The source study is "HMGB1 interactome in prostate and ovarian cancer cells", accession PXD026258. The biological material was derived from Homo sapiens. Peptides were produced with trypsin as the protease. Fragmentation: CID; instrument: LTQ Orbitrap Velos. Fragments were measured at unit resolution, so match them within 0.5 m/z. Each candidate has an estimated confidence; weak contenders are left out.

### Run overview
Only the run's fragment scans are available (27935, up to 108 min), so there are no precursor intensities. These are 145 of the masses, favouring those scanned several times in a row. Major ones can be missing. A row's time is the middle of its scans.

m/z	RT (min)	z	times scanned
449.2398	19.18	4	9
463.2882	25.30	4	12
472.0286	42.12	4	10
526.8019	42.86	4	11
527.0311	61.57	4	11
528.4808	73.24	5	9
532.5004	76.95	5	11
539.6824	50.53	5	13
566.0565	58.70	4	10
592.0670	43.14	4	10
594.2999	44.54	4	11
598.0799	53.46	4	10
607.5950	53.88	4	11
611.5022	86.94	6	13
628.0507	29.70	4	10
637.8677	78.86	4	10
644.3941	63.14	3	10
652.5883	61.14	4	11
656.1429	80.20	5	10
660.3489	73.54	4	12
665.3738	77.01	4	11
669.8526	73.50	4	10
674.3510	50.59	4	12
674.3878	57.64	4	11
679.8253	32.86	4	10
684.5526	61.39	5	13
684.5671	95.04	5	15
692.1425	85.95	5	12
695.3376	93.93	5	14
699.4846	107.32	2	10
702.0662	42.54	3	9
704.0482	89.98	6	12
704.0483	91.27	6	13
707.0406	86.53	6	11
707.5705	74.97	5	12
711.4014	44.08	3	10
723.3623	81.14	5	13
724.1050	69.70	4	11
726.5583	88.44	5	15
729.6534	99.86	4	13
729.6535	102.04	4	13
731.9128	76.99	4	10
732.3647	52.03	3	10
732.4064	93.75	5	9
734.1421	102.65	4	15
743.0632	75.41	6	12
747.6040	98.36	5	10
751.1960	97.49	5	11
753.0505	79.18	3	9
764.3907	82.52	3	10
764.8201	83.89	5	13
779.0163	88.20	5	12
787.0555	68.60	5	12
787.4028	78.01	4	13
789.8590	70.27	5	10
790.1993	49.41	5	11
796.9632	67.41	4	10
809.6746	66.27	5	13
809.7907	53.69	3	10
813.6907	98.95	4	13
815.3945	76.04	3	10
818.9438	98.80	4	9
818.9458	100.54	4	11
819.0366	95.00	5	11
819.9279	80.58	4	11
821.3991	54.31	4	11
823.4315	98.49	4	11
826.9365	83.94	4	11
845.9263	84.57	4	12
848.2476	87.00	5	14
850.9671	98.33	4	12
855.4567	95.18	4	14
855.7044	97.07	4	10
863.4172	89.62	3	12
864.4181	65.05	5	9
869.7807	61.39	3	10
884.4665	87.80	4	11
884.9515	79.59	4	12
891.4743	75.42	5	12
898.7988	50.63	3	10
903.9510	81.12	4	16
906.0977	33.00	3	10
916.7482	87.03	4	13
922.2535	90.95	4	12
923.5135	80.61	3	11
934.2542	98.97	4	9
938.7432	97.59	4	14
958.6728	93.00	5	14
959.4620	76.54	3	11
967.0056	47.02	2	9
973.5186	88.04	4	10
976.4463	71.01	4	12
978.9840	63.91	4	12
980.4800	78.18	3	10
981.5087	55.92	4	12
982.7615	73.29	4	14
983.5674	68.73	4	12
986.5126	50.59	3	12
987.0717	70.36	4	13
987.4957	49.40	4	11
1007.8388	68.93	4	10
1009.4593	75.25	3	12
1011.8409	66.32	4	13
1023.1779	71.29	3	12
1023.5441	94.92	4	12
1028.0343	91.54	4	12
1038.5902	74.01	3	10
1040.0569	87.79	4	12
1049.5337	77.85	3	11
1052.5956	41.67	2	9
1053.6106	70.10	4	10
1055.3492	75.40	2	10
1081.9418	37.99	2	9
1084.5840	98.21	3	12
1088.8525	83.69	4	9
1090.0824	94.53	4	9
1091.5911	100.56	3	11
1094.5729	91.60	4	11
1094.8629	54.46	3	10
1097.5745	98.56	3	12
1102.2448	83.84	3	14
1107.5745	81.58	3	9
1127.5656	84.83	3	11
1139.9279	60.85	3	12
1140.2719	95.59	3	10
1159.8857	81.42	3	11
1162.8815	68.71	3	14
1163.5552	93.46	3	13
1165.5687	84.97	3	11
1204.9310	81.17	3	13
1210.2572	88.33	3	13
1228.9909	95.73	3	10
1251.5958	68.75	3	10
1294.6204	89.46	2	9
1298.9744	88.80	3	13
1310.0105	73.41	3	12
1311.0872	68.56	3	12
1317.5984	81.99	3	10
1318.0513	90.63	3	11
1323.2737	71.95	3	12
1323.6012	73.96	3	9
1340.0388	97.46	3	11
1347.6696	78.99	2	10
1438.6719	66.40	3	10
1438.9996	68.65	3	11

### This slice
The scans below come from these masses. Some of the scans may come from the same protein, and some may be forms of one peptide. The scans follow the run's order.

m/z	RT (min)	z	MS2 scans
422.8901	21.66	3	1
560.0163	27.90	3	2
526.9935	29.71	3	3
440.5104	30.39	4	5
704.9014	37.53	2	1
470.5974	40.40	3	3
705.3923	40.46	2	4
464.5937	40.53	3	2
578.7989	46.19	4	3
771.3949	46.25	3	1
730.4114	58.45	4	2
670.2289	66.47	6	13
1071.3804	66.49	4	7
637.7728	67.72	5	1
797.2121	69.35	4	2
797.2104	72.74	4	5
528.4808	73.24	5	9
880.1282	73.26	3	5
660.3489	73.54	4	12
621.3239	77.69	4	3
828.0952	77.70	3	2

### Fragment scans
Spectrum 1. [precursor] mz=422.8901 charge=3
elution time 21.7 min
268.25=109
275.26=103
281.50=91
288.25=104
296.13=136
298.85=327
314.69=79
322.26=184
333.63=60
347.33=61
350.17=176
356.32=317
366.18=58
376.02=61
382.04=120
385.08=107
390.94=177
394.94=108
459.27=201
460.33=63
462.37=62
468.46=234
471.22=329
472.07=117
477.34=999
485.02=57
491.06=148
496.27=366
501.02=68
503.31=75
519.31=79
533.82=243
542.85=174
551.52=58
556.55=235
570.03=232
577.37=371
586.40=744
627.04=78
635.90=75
Best candidate: unassigned

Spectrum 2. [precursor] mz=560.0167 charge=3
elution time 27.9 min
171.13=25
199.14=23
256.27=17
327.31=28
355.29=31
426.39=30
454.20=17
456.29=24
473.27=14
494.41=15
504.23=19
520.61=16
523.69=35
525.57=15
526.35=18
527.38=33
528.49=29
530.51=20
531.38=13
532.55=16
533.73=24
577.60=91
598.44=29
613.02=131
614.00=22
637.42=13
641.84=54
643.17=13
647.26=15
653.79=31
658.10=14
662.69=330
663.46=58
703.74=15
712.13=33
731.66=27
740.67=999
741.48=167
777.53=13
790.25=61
Best candidate: VVGVVAGGGRIDKPILK
Probability correct: 99%
From: Large ribosomal subunit protein uL2 (RPL8, P62917)
Identified fragments:
171.13 → a2
199.14 → b2
577.60 → y11++
598.44 → y5
613.02 → y12++
662.69 → y13++
712.13 → y14++
740.67 → y15++
790.25 → y16++

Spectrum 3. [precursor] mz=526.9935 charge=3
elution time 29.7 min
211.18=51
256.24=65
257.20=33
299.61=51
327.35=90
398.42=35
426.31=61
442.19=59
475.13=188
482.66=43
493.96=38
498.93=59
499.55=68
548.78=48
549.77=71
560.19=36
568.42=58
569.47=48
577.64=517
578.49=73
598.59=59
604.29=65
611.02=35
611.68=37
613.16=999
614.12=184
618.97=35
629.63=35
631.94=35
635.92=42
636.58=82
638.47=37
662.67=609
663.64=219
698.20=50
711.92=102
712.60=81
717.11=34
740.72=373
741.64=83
Compared with scan 2, this peptide measures about 99.07 Da lighter. The peaks in common include that scan's y5, y11++, y12++, y13++, y14++ and y15++.
Best candidate: VGVVAGGGRIDKPILK
Probability correct: 99%
From: Large ribosomal subunit protein uL2 (RPL8, P62917)
Identified fragments:
256.24 → b3
327.35 → a4
426.31 → b5
475.13 → y14+++
577.64 → y11++
598.59 → y5
613.16 → y12++
662.67 → y13++
711.92 → y14++
717.11 → b15++
740.72 → y15++

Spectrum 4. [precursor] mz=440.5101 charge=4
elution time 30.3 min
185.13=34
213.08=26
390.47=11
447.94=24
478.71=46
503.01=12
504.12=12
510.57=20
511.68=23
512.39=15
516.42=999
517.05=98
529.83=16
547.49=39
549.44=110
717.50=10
Best candidate: unknown

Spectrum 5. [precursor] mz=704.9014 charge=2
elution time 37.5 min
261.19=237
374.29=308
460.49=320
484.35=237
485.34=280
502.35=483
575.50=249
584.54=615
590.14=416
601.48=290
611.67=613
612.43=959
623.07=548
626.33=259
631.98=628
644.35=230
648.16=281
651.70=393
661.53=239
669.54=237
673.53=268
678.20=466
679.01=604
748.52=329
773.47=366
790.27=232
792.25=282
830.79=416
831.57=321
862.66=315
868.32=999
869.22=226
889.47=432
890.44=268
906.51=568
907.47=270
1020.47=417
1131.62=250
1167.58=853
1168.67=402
Best candidate: QIFNGTFVKLNK
Probability correct: 99%
From: Large ribosomal subunit protein uL30 (RPL7, P18124)
Identified fragments:
261.19 → y2
374.29 → y3
484.35 → y4-H2O
485.34 → y4-NH3 or b4-H2O
502.35 → y4
575.50 → y10-H2O++
584.54 → y10++
601.48 → y5
631.98 → b11++ or y11-H2O++
644.35 → b6-NH3
661.53 → b6
748.52 → y6
889.47 → b8-H2O
906.51 → y8
1020.47 → y9
1131.62 → b10-NH3
1167.58 → y10
1168.67 → y10 M+1

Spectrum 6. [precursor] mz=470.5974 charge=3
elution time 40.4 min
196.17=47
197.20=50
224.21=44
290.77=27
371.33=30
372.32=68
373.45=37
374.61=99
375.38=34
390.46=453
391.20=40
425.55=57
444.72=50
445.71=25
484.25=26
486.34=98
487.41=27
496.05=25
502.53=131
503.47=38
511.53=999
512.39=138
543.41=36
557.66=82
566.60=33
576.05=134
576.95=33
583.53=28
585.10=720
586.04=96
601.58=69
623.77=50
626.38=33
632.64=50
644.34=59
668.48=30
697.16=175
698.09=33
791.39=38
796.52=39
Best candidate: QIFN(deam)GTFVKLNK
Probability correct: 90%
From: Large ribosomal subunit protein uL30 (RPL7, P18124)
Identified fragments:
371.33 → b3-H2O
372.32 → b3-NH3
374.61 → y3 or y6++
390.46 → y10+++
425.55 → y7++
486.34 → b4-H2O
502.53 → y4
503.47 → y4 M+1
511.53 → y9++
543.41 → b5-H2O
583.53 → y5-H2O
585.10 → y10++
601.58 → y5

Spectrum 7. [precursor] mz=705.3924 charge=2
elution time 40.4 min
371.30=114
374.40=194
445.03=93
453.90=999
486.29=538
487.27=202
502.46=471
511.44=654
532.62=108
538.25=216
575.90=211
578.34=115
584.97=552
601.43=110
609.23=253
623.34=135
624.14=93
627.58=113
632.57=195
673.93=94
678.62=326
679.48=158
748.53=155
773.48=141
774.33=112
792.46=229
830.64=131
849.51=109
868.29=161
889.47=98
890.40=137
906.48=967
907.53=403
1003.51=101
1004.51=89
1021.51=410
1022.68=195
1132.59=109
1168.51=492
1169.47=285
Same neutral mass as scan 6, at another charge and at about the same time. Shared peaks include scan 6's y4, y5, y9++ and y10++.
Best candidate: QIFN(deam)GTFVKLNK
Probability correct: 98%
From: Large ribosomal subunit protein uL30 (RPL7, P18124)
Identified fragments:
371.30 → b3-H2O
374.40 → y3
453.90 → y8++
486.29 → b4-H2O
502.46 → y4
511.44 → y9++
584.97 → y10++
601.43 → y5
632.57 → b11++ or y11-H2O++
748.53 → y6
792.46 → b7-NH3
849.51 → y7
889.47 → y8-NH3
890.40 → b8-H2O
906.48 → y8
907.53 → y8 M+1
1003.51 → y9-H2O
1021.51 → y9
1022.68 → y9 M+1
1132.59 → b10-NH3
1168.51 → y10
1169.47 → y10 M+1

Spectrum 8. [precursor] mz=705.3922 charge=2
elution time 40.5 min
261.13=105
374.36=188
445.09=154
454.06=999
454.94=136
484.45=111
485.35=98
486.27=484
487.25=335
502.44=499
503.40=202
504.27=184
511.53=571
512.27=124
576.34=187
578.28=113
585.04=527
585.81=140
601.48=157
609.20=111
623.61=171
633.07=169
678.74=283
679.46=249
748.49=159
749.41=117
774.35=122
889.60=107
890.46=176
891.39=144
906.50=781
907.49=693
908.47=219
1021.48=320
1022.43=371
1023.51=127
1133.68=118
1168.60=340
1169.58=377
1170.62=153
Same precursor as scan 7 and at about the same time. Shared peaks include that scan's y5, y6, y8, y8++, y9, y9++, y10 and y10++.
Best candidate: QIFN(deam)GTFVKLNK
Probability correct: 80%
From: Large ribosomal subunit protein uL30 (RPL7, P18124), if the peptide is right
Identified fragments:
261.13 → y2
374.36 → y3
454.06 → y8++
484.45 → y4-H2O
486.27 → b4-H2O
502.44 → y4
503.40 → y4 M+1
511.53 → y9++
585.04 → y10++
601.48 → y5
748.49 → y6
889.60 → y8-NH3
890.46 → b8-H2O
906.50 → y8
1021.48 → y9
1168.60 → y10

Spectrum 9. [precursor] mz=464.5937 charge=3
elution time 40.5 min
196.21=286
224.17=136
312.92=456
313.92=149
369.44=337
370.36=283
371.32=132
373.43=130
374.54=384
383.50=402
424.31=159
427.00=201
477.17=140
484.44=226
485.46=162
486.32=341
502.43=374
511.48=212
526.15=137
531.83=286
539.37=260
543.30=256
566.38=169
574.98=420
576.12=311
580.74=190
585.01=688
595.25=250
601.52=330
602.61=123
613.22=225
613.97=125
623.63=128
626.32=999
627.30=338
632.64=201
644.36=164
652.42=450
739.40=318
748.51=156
Against scan 5, the neutral mass is about 17.03 Da lighter. Recurring here: that scan's y4, y5 and y6. Moved by the same mass: scan 5's b6 to 644.36.
Best candidate: (pyro)-QIFNGTFVKLNK
Probability correct: 99%
From: Large ribosomal subunit protein uL30 (RPL7, P18124)
Identified fragments:
484.44 → y4-H2O
486.32 → b4
502.43 → y4
543.30 → b5
566.38 → b10++
601.52 → y5
602.61 → y5 M+1
623.63 → b11++
644.36 → b6
748.51 → y6

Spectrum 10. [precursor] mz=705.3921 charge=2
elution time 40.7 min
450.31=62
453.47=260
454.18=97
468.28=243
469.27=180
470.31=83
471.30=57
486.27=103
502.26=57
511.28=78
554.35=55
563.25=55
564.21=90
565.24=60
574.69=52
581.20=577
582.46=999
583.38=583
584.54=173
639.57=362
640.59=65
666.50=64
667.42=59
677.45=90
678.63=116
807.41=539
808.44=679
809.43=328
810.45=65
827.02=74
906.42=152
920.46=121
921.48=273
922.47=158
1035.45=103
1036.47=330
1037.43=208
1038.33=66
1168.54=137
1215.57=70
The same precursor as scan 7 and at about the same time. Recurring here: that scan's y4, y8, y8++, y9++ and y10.
Best candidate: QIFN(deam)GTFVKLNK
Probability correct: 95%
From: Large ribosomal subunit protein uL30 (RPL7, P18124)
Identified fragments:
454.18 → y8++
486.27 → b4-H2O
502.26 → y4
511.28 → y9++
906.42 → y8
1036.47 → b9
1037.43 → b9 M+1
1168.54 → y10

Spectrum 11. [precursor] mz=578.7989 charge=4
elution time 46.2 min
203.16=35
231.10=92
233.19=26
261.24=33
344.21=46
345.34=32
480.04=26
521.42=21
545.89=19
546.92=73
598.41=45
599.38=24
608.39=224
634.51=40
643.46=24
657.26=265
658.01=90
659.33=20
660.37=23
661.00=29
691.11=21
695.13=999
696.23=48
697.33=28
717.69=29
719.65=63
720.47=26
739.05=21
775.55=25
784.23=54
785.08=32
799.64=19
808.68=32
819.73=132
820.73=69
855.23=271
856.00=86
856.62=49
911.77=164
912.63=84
Best candidate: TELFIAAEGIHTGQFVYCGKK
Probability correct: 90%
From: Large ribosomal subunit protein uL2 (RPL8, P62917)
Identified fragments:
203.16 → a2
231.10 → b2
344.21 → b3
598.41 → y5
608.39 → y17+++
634.51 → y11++
657.26 → y18+++ or b6-H2O
691.11 → y12++
695.13 → y19+++
719.65 → y13++
808.68 → b15++
819.73 → y15++
855.23 → y16++
911.77 → y17++

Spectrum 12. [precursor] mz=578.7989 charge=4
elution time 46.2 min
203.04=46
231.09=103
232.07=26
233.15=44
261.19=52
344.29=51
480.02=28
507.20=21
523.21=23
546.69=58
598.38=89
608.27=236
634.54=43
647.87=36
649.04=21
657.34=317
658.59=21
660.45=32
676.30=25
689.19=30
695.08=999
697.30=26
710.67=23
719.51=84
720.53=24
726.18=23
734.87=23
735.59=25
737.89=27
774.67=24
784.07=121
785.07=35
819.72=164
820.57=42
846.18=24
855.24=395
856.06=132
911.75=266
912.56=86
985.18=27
The same precursor as scan 11 and at about the same time. The peaks in common include scan 11's y5, y11++, y13++, y15++, y16++, y17++, y17+++ and y19+++.
Best candidate: TELFIAAEGIHTGQFVYCGKK
Probability correct: 90%
From: Large ribosomal subunit protein uL2 (RPL8, P62917)
Identified fragments:
231.09 → b2
344.29 → b3
598.38 → y5
608.27 → y17+++
634.54 → y11++
657.34 → y18+++ or b6-H2O
695.08 → y19+++
697.30 → y6
719.51 → y13++
734.87 → b14++
784.07 → y14++
819.72 → y15++
855.24 → y16++
911.75 → y17++
985.18 → y18++

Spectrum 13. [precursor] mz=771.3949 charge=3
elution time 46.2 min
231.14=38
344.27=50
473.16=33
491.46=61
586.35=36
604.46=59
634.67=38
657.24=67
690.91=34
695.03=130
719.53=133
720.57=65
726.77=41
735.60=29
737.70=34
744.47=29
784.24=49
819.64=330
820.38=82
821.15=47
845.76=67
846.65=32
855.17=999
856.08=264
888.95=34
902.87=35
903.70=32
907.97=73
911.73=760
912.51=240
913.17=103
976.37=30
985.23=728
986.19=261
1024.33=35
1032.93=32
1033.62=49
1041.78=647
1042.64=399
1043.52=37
Same neutral mass as scan 11, at another charge and at about the same time. Shared peaks include that scan's b3, y11++, y12++, y13++, y15++, y16++, y17++ and y19+++.
Best candidate: TELFIAAEGIHTGQFVYCGKK
Probability correct: 90%
From: Large ribosomal subunit protein uL2 (RPL8, P62917)
Identified fragments:
231.14 → b2
344.27 → b3
491.46 → b4
586.35 → b5-H2O
604.46 → b5
634.67 → y11++
690.91 → y12++
695.03 → y19+++
719.53 → y13++
784.24 → y14++
819.64 → y15++
855.17 → y16++
911.73 → y17++
985.23 → y18++
1041.78 → y19++

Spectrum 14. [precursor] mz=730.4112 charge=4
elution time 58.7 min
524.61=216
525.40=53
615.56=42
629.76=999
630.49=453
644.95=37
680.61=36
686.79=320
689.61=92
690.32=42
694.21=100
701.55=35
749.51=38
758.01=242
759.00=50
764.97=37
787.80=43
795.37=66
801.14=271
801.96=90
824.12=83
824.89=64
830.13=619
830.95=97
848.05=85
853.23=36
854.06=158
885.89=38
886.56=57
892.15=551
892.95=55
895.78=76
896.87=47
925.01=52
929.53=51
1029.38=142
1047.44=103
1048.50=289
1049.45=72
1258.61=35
Best candidate: SKFGANAILGVSLAVCKAGAVEKGVPLYR
Probability correct: 90%
From: Alpha-enolase (ENO1, P06733)
Identified fragments:
629.76 → b13++
795.37 → y15++
830.13 → b17++
1258.61 → b13

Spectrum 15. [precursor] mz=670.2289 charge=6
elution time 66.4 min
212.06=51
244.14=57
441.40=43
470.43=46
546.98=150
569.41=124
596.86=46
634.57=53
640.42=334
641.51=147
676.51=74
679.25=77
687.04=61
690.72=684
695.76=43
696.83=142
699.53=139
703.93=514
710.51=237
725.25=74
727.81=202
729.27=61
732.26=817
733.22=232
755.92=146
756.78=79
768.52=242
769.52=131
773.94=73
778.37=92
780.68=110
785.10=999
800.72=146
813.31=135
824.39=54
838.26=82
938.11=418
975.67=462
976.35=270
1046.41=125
Best candidate: HLQLAIRNDEELNKLLGKVTIAQGGVLPNIQAVLLPK
Probability correct: 99%
From: Histone H2A type 1-H (H2AC12, Q96KK5) (or a close relative)
Identified fragments:
244.14 → y2
441.40 → y8++
470.43 → y4
546.98 → y10++
569.41 → y5
640.42 → y6
641.51 → y6 M+1
676.51 → b6
729.27 → b19+++
768.52 → y7
769.52 → y7 M+1
838.26 → b14++
938.11 → b26+++
975.67 → b27+++

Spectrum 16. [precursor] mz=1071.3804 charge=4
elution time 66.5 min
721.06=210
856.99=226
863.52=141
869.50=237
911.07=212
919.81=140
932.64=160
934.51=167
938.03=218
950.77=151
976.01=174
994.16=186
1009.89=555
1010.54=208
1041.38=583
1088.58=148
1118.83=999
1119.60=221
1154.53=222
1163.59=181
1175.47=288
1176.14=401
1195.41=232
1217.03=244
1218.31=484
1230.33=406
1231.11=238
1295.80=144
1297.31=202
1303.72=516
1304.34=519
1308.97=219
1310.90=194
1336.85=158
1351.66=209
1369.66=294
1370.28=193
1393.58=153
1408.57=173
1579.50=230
Best candidate: no confident match

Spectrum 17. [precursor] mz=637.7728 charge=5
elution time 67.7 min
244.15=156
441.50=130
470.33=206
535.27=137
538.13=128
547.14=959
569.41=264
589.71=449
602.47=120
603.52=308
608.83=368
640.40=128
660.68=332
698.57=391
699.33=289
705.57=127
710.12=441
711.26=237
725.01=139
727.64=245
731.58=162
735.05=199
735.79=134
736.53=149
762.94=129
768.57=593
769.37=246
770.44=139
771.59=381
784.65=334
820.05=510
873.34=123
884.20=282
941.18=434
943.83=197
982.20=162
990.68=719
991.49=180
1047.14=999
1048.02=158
Relative to scan 15, the neutral mass is about 831.50 Da lighter. Shared peaks include that scan's y2, y4, y5, y6, y7 and y8++. Moved by the same mass, divided by the ion's charge: scan 15's b26+++ to 660.68 (b19+++ here), b27+++ to 698.57 (b20+++ here).
Best candidate: NDEELNKLLGKVTIAQGGVLPNIQAVLLPK
Probability correct: 99%
From: Histone H2A type 1-H (H2AC12, Q96KK5) (or a close relative)
Identified fragments:
244.15 → y2
441.50 → y8++
470.33 → y4
535.27 → b9++
547.14 → b15+++ or y10++
569.41 → y5
589.71 → b16+++
603.52 → y11++
608.83 → b17+++
640.40 → y6
660.68 → b19+++
698.57 → b20+++
710.12 → y14++
768.57 → y7
769.37 → y7 M+1
784.65 → b14++
820.05 → b15++
884.20 → b16++
941.18 → b18++
943.83 → b27+++
990.68 → b19++
1047.14 → b20++

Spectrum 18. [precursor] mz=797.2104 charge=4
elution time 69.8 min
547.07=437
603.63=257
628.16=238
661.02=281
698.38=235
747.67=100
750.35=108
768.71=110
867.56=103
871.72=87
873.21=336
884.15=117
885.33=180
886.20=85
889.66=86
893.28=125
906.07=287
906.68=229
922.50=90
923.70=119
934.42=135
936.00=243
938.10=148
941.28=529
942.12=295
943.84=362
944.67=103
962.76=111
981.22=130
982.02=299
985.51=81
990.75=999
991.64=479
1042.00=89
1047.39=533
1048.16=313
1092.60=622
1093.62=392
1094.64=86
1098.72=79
Best candidate: NDEELNKLLGKVTIAQGGVLPNIQAVLLPK via the M+1 peak
Probability correct: 30%
Next best: NDEELNKLLGKVTIAQGGVLPN(deam)IQAVLLPK 20%; NDEELN(deam)KLLGKVTIAQGGVLPNIQAVLLPK 15%; N(deam)DEELNKLLGKVTIAQGGVLPNIQAVLLPK 10%
From: Histone H2A type 1-H (H2AC12, Q96KK5) (or a close relative), if the peptide is right
Identified fragments (first sequence):
547.07 → y10++ or b15+++
603.63 → y11++
873.21 → b25+++
884.15 → b16++
906.07 → b26+++
941.28 → b18++
943.84 → b27+++
990.75 → b19++
1047.39 → b20++
1092.60 → y10
1093.62 → y10 M+1
1098.72 → a10

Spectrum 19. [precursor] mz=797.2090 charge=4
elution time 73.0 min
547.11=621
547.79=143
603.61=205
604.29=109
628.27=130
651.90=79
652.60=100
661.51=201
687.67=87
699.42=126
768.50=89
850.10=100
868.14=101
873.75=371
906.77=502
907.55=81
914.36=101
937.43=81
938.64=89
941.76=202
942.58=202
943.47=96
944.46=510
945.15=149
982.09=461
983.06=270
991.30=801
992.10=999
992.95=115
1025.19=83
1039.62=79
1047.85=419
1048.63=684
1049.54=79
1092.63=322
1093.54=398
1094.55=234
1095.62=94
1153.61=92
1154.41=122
Best candidate: N(deam)DEELNKLLGKVTIAQGGVLPNIQAVLLPK
Probability correct: 40%
Next best: NDEELN(deam)KLLGKVTIAQGGVLPNIQAVLLPK 35%
Positional isomers that this scan does not fully resolve.
From: Histone H2A type 1-H (H2AC12, Q96KK5) (or a close relative), if the peptide is right
Identified fragments (first sequence):
547.11 → y10++
628.27 → b18+++ or b11++
768.50 → y7
941.76 → b18++
991.30 → b19++
1047.85 → b20++
1092.63 → y10
1153.61 → b22++

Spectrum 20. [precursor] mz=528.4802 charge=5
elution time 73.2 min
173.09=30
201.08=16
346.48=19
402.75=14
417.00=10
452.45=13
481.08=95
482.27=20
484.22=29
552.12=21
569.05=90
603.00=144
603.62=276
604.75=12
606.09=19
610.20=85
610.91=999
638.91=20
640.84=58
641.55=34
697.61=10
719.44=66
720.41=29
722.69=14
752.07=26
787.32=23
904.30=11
Best candidate: SLGKYGIICMEDLIHEIYTVGKR
Probability correct: 90%
From: Large ribosomal subunit protein uL30 (RPL7, P18124)
Identified fragments:
173.09 → a2
552.12 → y9++
569.05 → y14+++
603.00 → y15+++
640.84 → y16+++
719.44 → b7
720.41 → b7 M+1
752.07 → y19+++
787.32 → y13++

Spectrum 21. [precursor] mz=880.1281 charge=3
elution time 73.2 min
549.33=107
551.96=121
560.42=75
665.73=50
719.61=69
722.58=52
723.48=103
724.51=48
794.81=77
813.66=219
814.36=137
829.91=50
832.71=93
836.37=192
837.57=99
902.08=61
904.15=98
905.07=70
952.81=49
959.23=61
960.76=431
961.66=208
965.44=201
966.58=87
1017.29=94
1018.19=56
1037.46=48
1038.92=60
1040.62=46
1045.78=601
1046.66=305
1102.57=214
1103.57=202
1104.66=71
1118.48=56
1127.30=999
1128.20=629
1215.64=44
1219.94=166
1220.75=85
Best candidate: SLGKYGIICMEDLIHEIYTVGKR
Probability correct: 90%
From: Large ribosomal subunit protein uL30 (RPL7, P18124)
Identified fragments:
549.33 → b5
551.96 → y9++
560.42 → y5
719.61 → b7
722.58 → y12++
723.48 → y6
724.51 → y6 M+1
813.66 → y21+++
814.36 → b8-H2O
832.71 → b8
836.37 → y7
902.08 → b16++
904.15 → y15++
960.76 → y16++
965.44 → y8
966.58 → y8 M+1
1017.29 → y17++
1045.78 → y18++
1102.57 → y9
1127.30 → y19++
1215.64 → y10
1219.94 → y21++

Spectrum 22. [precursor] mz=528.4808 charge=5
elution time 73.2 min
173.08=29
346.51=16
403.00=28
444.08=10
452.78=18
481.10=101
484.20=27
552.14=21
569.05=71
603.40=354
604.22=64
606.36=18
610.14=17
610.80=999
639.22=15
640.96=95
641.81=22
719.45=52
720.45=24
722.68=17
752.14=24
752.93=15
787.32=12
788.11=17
The same precursor as scan 20 and at about the same time. Shared peaks include scan 20's b7, y9++, y15+++ and y16+++.
Best candidate: SLGKYGIICMEDLIHEIYTVGKR
Probability correct: 90%
From: Large ribosomal subunit protein uL30 (RPL7, P18124)
Identified fragments:
173.08 → a2
552.14 → y9++
603.40 → y15+++
640.96 → y16+++
719.45 → b7
720.45 → b7 M+1

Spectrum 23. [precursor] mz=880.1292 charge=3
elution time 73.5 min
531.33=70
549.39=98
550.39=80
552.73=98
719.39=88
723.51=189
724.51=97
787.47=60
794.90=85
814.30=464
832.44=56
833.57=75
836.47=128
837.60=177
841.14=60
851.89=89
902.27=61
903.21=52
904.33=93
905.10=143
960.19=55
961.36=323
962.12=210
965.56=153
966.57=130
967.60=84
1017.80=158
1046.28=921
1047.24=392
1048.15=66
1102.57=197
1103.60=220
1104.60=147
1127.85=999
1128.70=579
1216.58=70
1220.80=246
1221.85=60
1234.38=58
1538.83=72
The same precursor as scan 21 and at about the same time. Shared peaks include that scan's b7, b8, b16++, y6, y7, y8, y9 and y15++.
Best candidate: SLGKYGIICMEDLIHEIYTVGKR
Probability correct: 90%
From: Large ribosomal subunit protein uL30 (RPL7, P18124)
Identified fragments:
531.33 → b5-H2O
549.39 → b5
719.39 → b7
723.51 → y6
724.51 → y6 M+1
832.44 → b8
836.47 → y7
837.60 → b15++
902.27 → b16++
904.33 → y15++
965.56 → y8
1102.57 → y9

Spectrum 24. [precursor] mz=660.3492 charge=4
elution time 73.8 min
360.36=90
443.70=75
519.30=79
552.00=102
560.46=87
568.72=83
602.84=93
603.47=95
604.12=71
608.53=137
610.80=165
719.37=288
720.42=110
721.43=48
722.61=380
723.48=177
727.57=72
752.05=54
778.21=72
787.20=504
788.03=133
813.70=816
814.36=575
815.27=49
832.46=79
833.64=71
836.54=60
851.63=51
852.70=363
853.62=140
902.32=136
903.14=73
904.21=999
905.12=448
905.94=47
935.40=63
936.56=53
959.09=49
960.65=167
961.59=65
The same neutral mass as scan 23, at another charge and at about the same time. Recurring here: scan 23's b7, b8, b16++, y7 and y15++.
Best candidate: SLGKYGIICMEDLIHEIYTVGKR
Probability correct: 90%
From: Large ribosomal subunit protein uL30 (RPL7, P18124)
Identified fragments:
360.36 → y3
552.00 → y9++
560.46 → y5
568.72 → y14+++
608.53 → y10++
719.37 → b7
720.42 → b7 M+1
722.61 → y12++
787.20 → y13++
813.70 → y21+++
832.46 → b8
836.54 → y7
852.70 → y14++
902.32 → b16++
904.21 → y15++
935.40 → b9
960.65 → y16++

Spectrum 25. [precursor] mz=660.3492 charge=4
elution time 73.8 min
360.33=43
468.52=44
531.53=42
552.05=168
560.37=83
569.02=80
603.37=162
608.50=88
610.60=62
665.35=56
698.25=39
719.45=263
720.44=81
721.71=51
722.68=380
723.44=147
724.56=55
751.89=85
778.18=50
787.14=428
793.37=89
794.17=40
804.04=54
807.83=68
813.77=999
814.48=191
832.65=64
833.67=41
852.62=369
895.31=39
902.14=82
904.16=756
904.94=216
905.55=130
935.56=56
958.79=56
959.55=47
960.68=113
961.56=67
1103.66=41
The same precursor as scan 24 and at about the same time. Recurring here: that scan's y9++, y10++, y12++, y13++, y14++, y15++, y16++ and y21+++.
Best candidate: SLGKYGIICMEDLIHEIYTVGKR
Probability correct: 90%
From: Large ribosomal subunit protein uL30 (RPL7, P18124)
Identified fragments:
468.52 → b9++
552.05 → y9++
560.37 → y5
603.37 → y15+++
608.50 → y10++
719.45 → b7
720.44 → b7 M+1
722.68 → y12++
751.89 → y19+++
787.14 → y13++
813.77 → y21+++
814.48 → b8-H2O
832.65 → b8
833.67 → b8 M+1
852.62 → y14++
902.14 → b16++
904.16 → y15++
935.56 → b9
958.79 → b17++
960.68 → y16++

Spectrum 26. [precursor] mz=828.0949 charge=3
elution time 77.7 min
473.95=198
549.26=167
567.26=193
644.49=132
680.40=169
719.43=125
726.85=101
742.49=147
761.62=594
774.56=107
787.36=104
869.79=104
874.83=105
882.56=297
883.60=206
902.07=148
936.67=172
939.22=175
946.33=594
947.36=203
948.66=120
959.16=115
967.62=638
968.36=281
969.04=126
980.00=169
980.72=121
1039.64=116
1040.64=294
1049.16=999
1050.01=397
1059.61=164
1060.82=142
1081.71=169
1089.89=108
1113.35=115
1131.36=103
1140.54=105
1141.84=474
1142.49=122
Compared with scan 21, this peptide measures about 156.10 Da lighter. Recurring here: that scan's b5, b7 and b16++. Moved by the same mass, divided by the ion's charge: scan 21's y6 to 567.26 (y5 here), y7 to 680.40 (y6 here), y9 to 946.33 (y8 here), y9++ to 473.95 (y8++ here), y10 to 1059.61 (y9 here).
Best candidate: SLGKYGIICMEDLIHEIYTVGK
Probability correct: 90%
From: Large ribosomal subunit protein uL30 (RPL7, P18124)
Identified fragments:
473.95 → y8++
549.26 → b5
567.26 → y5
644.49 → y11++
680.40 → y6
719.43 → b7
761.62 → y20+++
774.56 → y13++
882.56 → y15++
902.07 → b16++
939.22 → y16++
946.33 → y8
947.36 → y8 M+1
967.62 → y17++
1049.16 → y18++
1059.61 → y9
1081.71 → b19-H2O++
1113.35 → y19++
1140.54 → b20++
1141.84 → y20++

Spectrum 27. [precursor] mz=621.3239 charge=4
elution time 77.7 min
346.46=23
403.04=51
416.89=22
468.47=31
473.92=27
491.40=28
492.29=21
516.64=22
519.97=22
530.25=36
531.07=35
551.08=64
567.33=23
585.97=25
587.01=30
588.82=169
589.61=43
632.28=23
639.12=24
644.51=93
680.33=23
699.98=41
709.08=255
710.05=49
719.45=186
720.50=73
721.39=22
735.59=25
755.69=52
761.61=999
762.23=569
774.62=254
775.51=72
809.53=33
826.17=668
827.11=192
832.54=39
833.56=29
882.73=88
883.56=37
The same neutral mass as scan 26, in a different charge state and at about the same time. The peaks in common include that scan's b7, y5, y6, y11++, y13++, y15++ and y20+++.
Best candidate: SLGKYGIICMEDLIHEIYTVGK
Probability correct: 90%
From: Large ribosomal subunit protein uL30 (RPL7, P18124)
Identified fragments:
567.33 → y5
588.82 → y15+++
644.51 → y11++
680.33 → y6
709.08 → y12++
719.45 → b7
720.50 → b7 M+1
761.61 → y20+++
774.62 → y13++
809.53 → y7
826.17 → y14++
832.54 → b8
882.73 → y15++

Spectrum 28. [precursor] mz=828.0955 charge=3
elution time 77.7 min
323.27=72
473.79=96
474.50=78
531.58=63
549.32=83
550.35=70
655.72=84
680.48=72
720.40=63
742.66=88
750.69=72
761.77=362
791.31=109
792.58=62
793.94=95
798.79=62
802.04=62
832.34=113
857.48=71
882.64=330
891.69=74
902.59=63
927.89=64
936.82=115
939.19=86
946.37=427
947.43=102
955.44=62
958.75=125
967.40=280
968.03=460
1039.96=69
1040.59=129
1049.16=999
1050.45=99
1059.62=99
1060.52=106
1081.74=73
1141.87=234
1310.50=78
The same precursor as scan 26 and at about the same time. Shared peaks include that scan's y8++, y9, y15++, y16++, y17++, y18++, y20++ and y20+++.
Best candidate: SLGKYGIICMEDLIHEIYTVGK
Probability correct: 90%
From: Large ribosomal subunit protein uL30 (RPL7, P18124)
Identified fragments:
473.79 → y8++
549.32 → b5
655.72 → b12++
680.48 → y6
742.66 → y19+++
761.77 → y20+++
791.31 → y7-H2O
832.34 → b8
882.64 → y15++
939.19 → y16++
946.37 → y8
947.43 → y8 M+1
958.75 → b17++ or y17-H2O++
967.40 → y17++
1049.16 → y18++
1059.62 → y9
1141.87 → y20++
1310.50 → b12

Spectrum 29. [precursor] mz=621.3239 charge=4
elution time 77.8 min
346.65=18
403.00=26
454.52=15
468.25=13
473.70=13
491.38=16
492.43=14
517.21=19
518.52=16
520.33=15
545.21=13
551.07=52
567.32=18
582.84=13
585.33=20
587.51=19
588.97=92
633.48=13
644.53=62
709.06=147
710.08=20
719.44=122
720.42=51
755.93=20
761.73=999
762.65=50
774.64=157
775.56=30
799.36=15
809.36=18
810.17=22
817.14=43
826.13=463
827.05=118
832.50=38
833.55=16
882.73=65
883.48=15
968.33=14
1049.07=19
The same precursor as scan 27 and at about the same time. Recurring here: scan 27's b8, y11++, y12++, y13++, y14++, y15++, y15+++ and y20+++.
Best candidate: SLGKYGIICMEDLIHEIYTVGK
Probability correct: 90%
From: Large ribosomal subunit protein uL30 (RPL7, P18124)
Identified fragments:
551.07 → y14+++
588.97 → y15+++
644.53 → y11++
709.06 → y12++
719.44 → b7
720.42 → b7 M+1
761.73 → y20+++
774.64 → y13++
817.14 → y14-H2O++
826.13 → y14++
832.50 → b8
833.55 → b8 M+1
882.73 → y15++

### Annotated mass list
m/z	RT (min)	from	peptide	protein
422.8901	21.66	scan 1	unknown	-
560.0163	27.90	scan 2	VVGVVAGGGRIDKPILK	RPL8
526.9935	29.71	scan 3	VGVVAGGGRIDKPILK	RPL8
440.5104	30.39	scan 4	unknown	-
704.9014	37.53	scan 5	QIFNGTFVKLNK	RPL7
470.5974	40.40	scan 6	QIFN(deam)GTFVKLNK	RPL7
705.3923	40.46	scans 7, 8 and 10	QIFN(deam)GTFVKLNK	RPL7
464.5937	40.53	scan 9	(pyro)-QIFNGTFVKLNK	RPL7
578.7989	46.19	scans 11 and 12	TELFIAAEGIHTGQFVYCGKK	RPL8
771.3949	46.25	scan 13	TELFIAAEGIHTGQFVYCGKK	RPL8
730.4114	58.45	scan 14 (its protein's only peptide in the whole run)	SKFGANAILGVSLAVCKAGAVEKGVPLYR	ENO1 (rests on one peptide)
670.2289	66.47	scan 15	HLQLAIRNDEELNKLLGKVTIAQGGVLPNIQAVLLPK	H2AC12 (or a close relative)
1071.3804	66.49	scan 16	unknown	-
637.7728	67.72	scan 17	NDEELNKLLGKVTIAQGGVLPNIQAVLLPK	H2AC12 (or a close relative)
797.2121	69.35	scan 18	NDEELNKLLGKVTIAQGGVLPNIQAVLLPK via the M+1 peak (only a guess)	H2AC12 (or a close relative), if the peptide is right
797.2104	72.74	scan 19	N(deam)DEELNKLLGKVTIAQGGVLPNIQAVLLPK (only a guess)	H2AC12 (or a close relative), if the peptide is right
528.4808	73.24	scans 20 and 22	SLGKYGIICMEDLIHEIYTVGKR	RPL7
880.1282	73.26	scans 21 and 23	SLGKYGIICMEDLIHEIYTVGKR	RPL7
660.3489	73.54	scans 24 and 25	SLGKYGIICMEDLIHEIYTVGKR	RPL7
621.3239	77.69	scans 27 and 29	SLGKYGIICMEDLIHEIYTVGK	RPL7
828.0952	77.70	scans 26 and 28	SLGKYGIICMEDLIHEIYTVGK	RPL7

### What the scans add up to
- Scans 2, 3, 11, 12 and 13: 3 peptides of Large ribosomal subunit protein uL2 (RPL8, P62917). These scans cover residues 73-93 and 165-181 of its 257 residues.
- Scans 5, 6, 7, 9, 10, 20, 21, 22, 23, 24, 25, 26, 27, 28 and 29: 3 peptides of Large ribosomal subunit protein uL30 (RPL7, P18124). These scans cover residues 116-127 and 178-200 of its 248 residues. Scan 8 may belong here too.
- Scans 15 and 17: 2 peptides of Histone H2A type 1-H (H2AC12, Q96KK5). These scans cover residues 83-119 of its 128 residues. Each could also come from a close relative. Scans 18 and 19 may belong here too.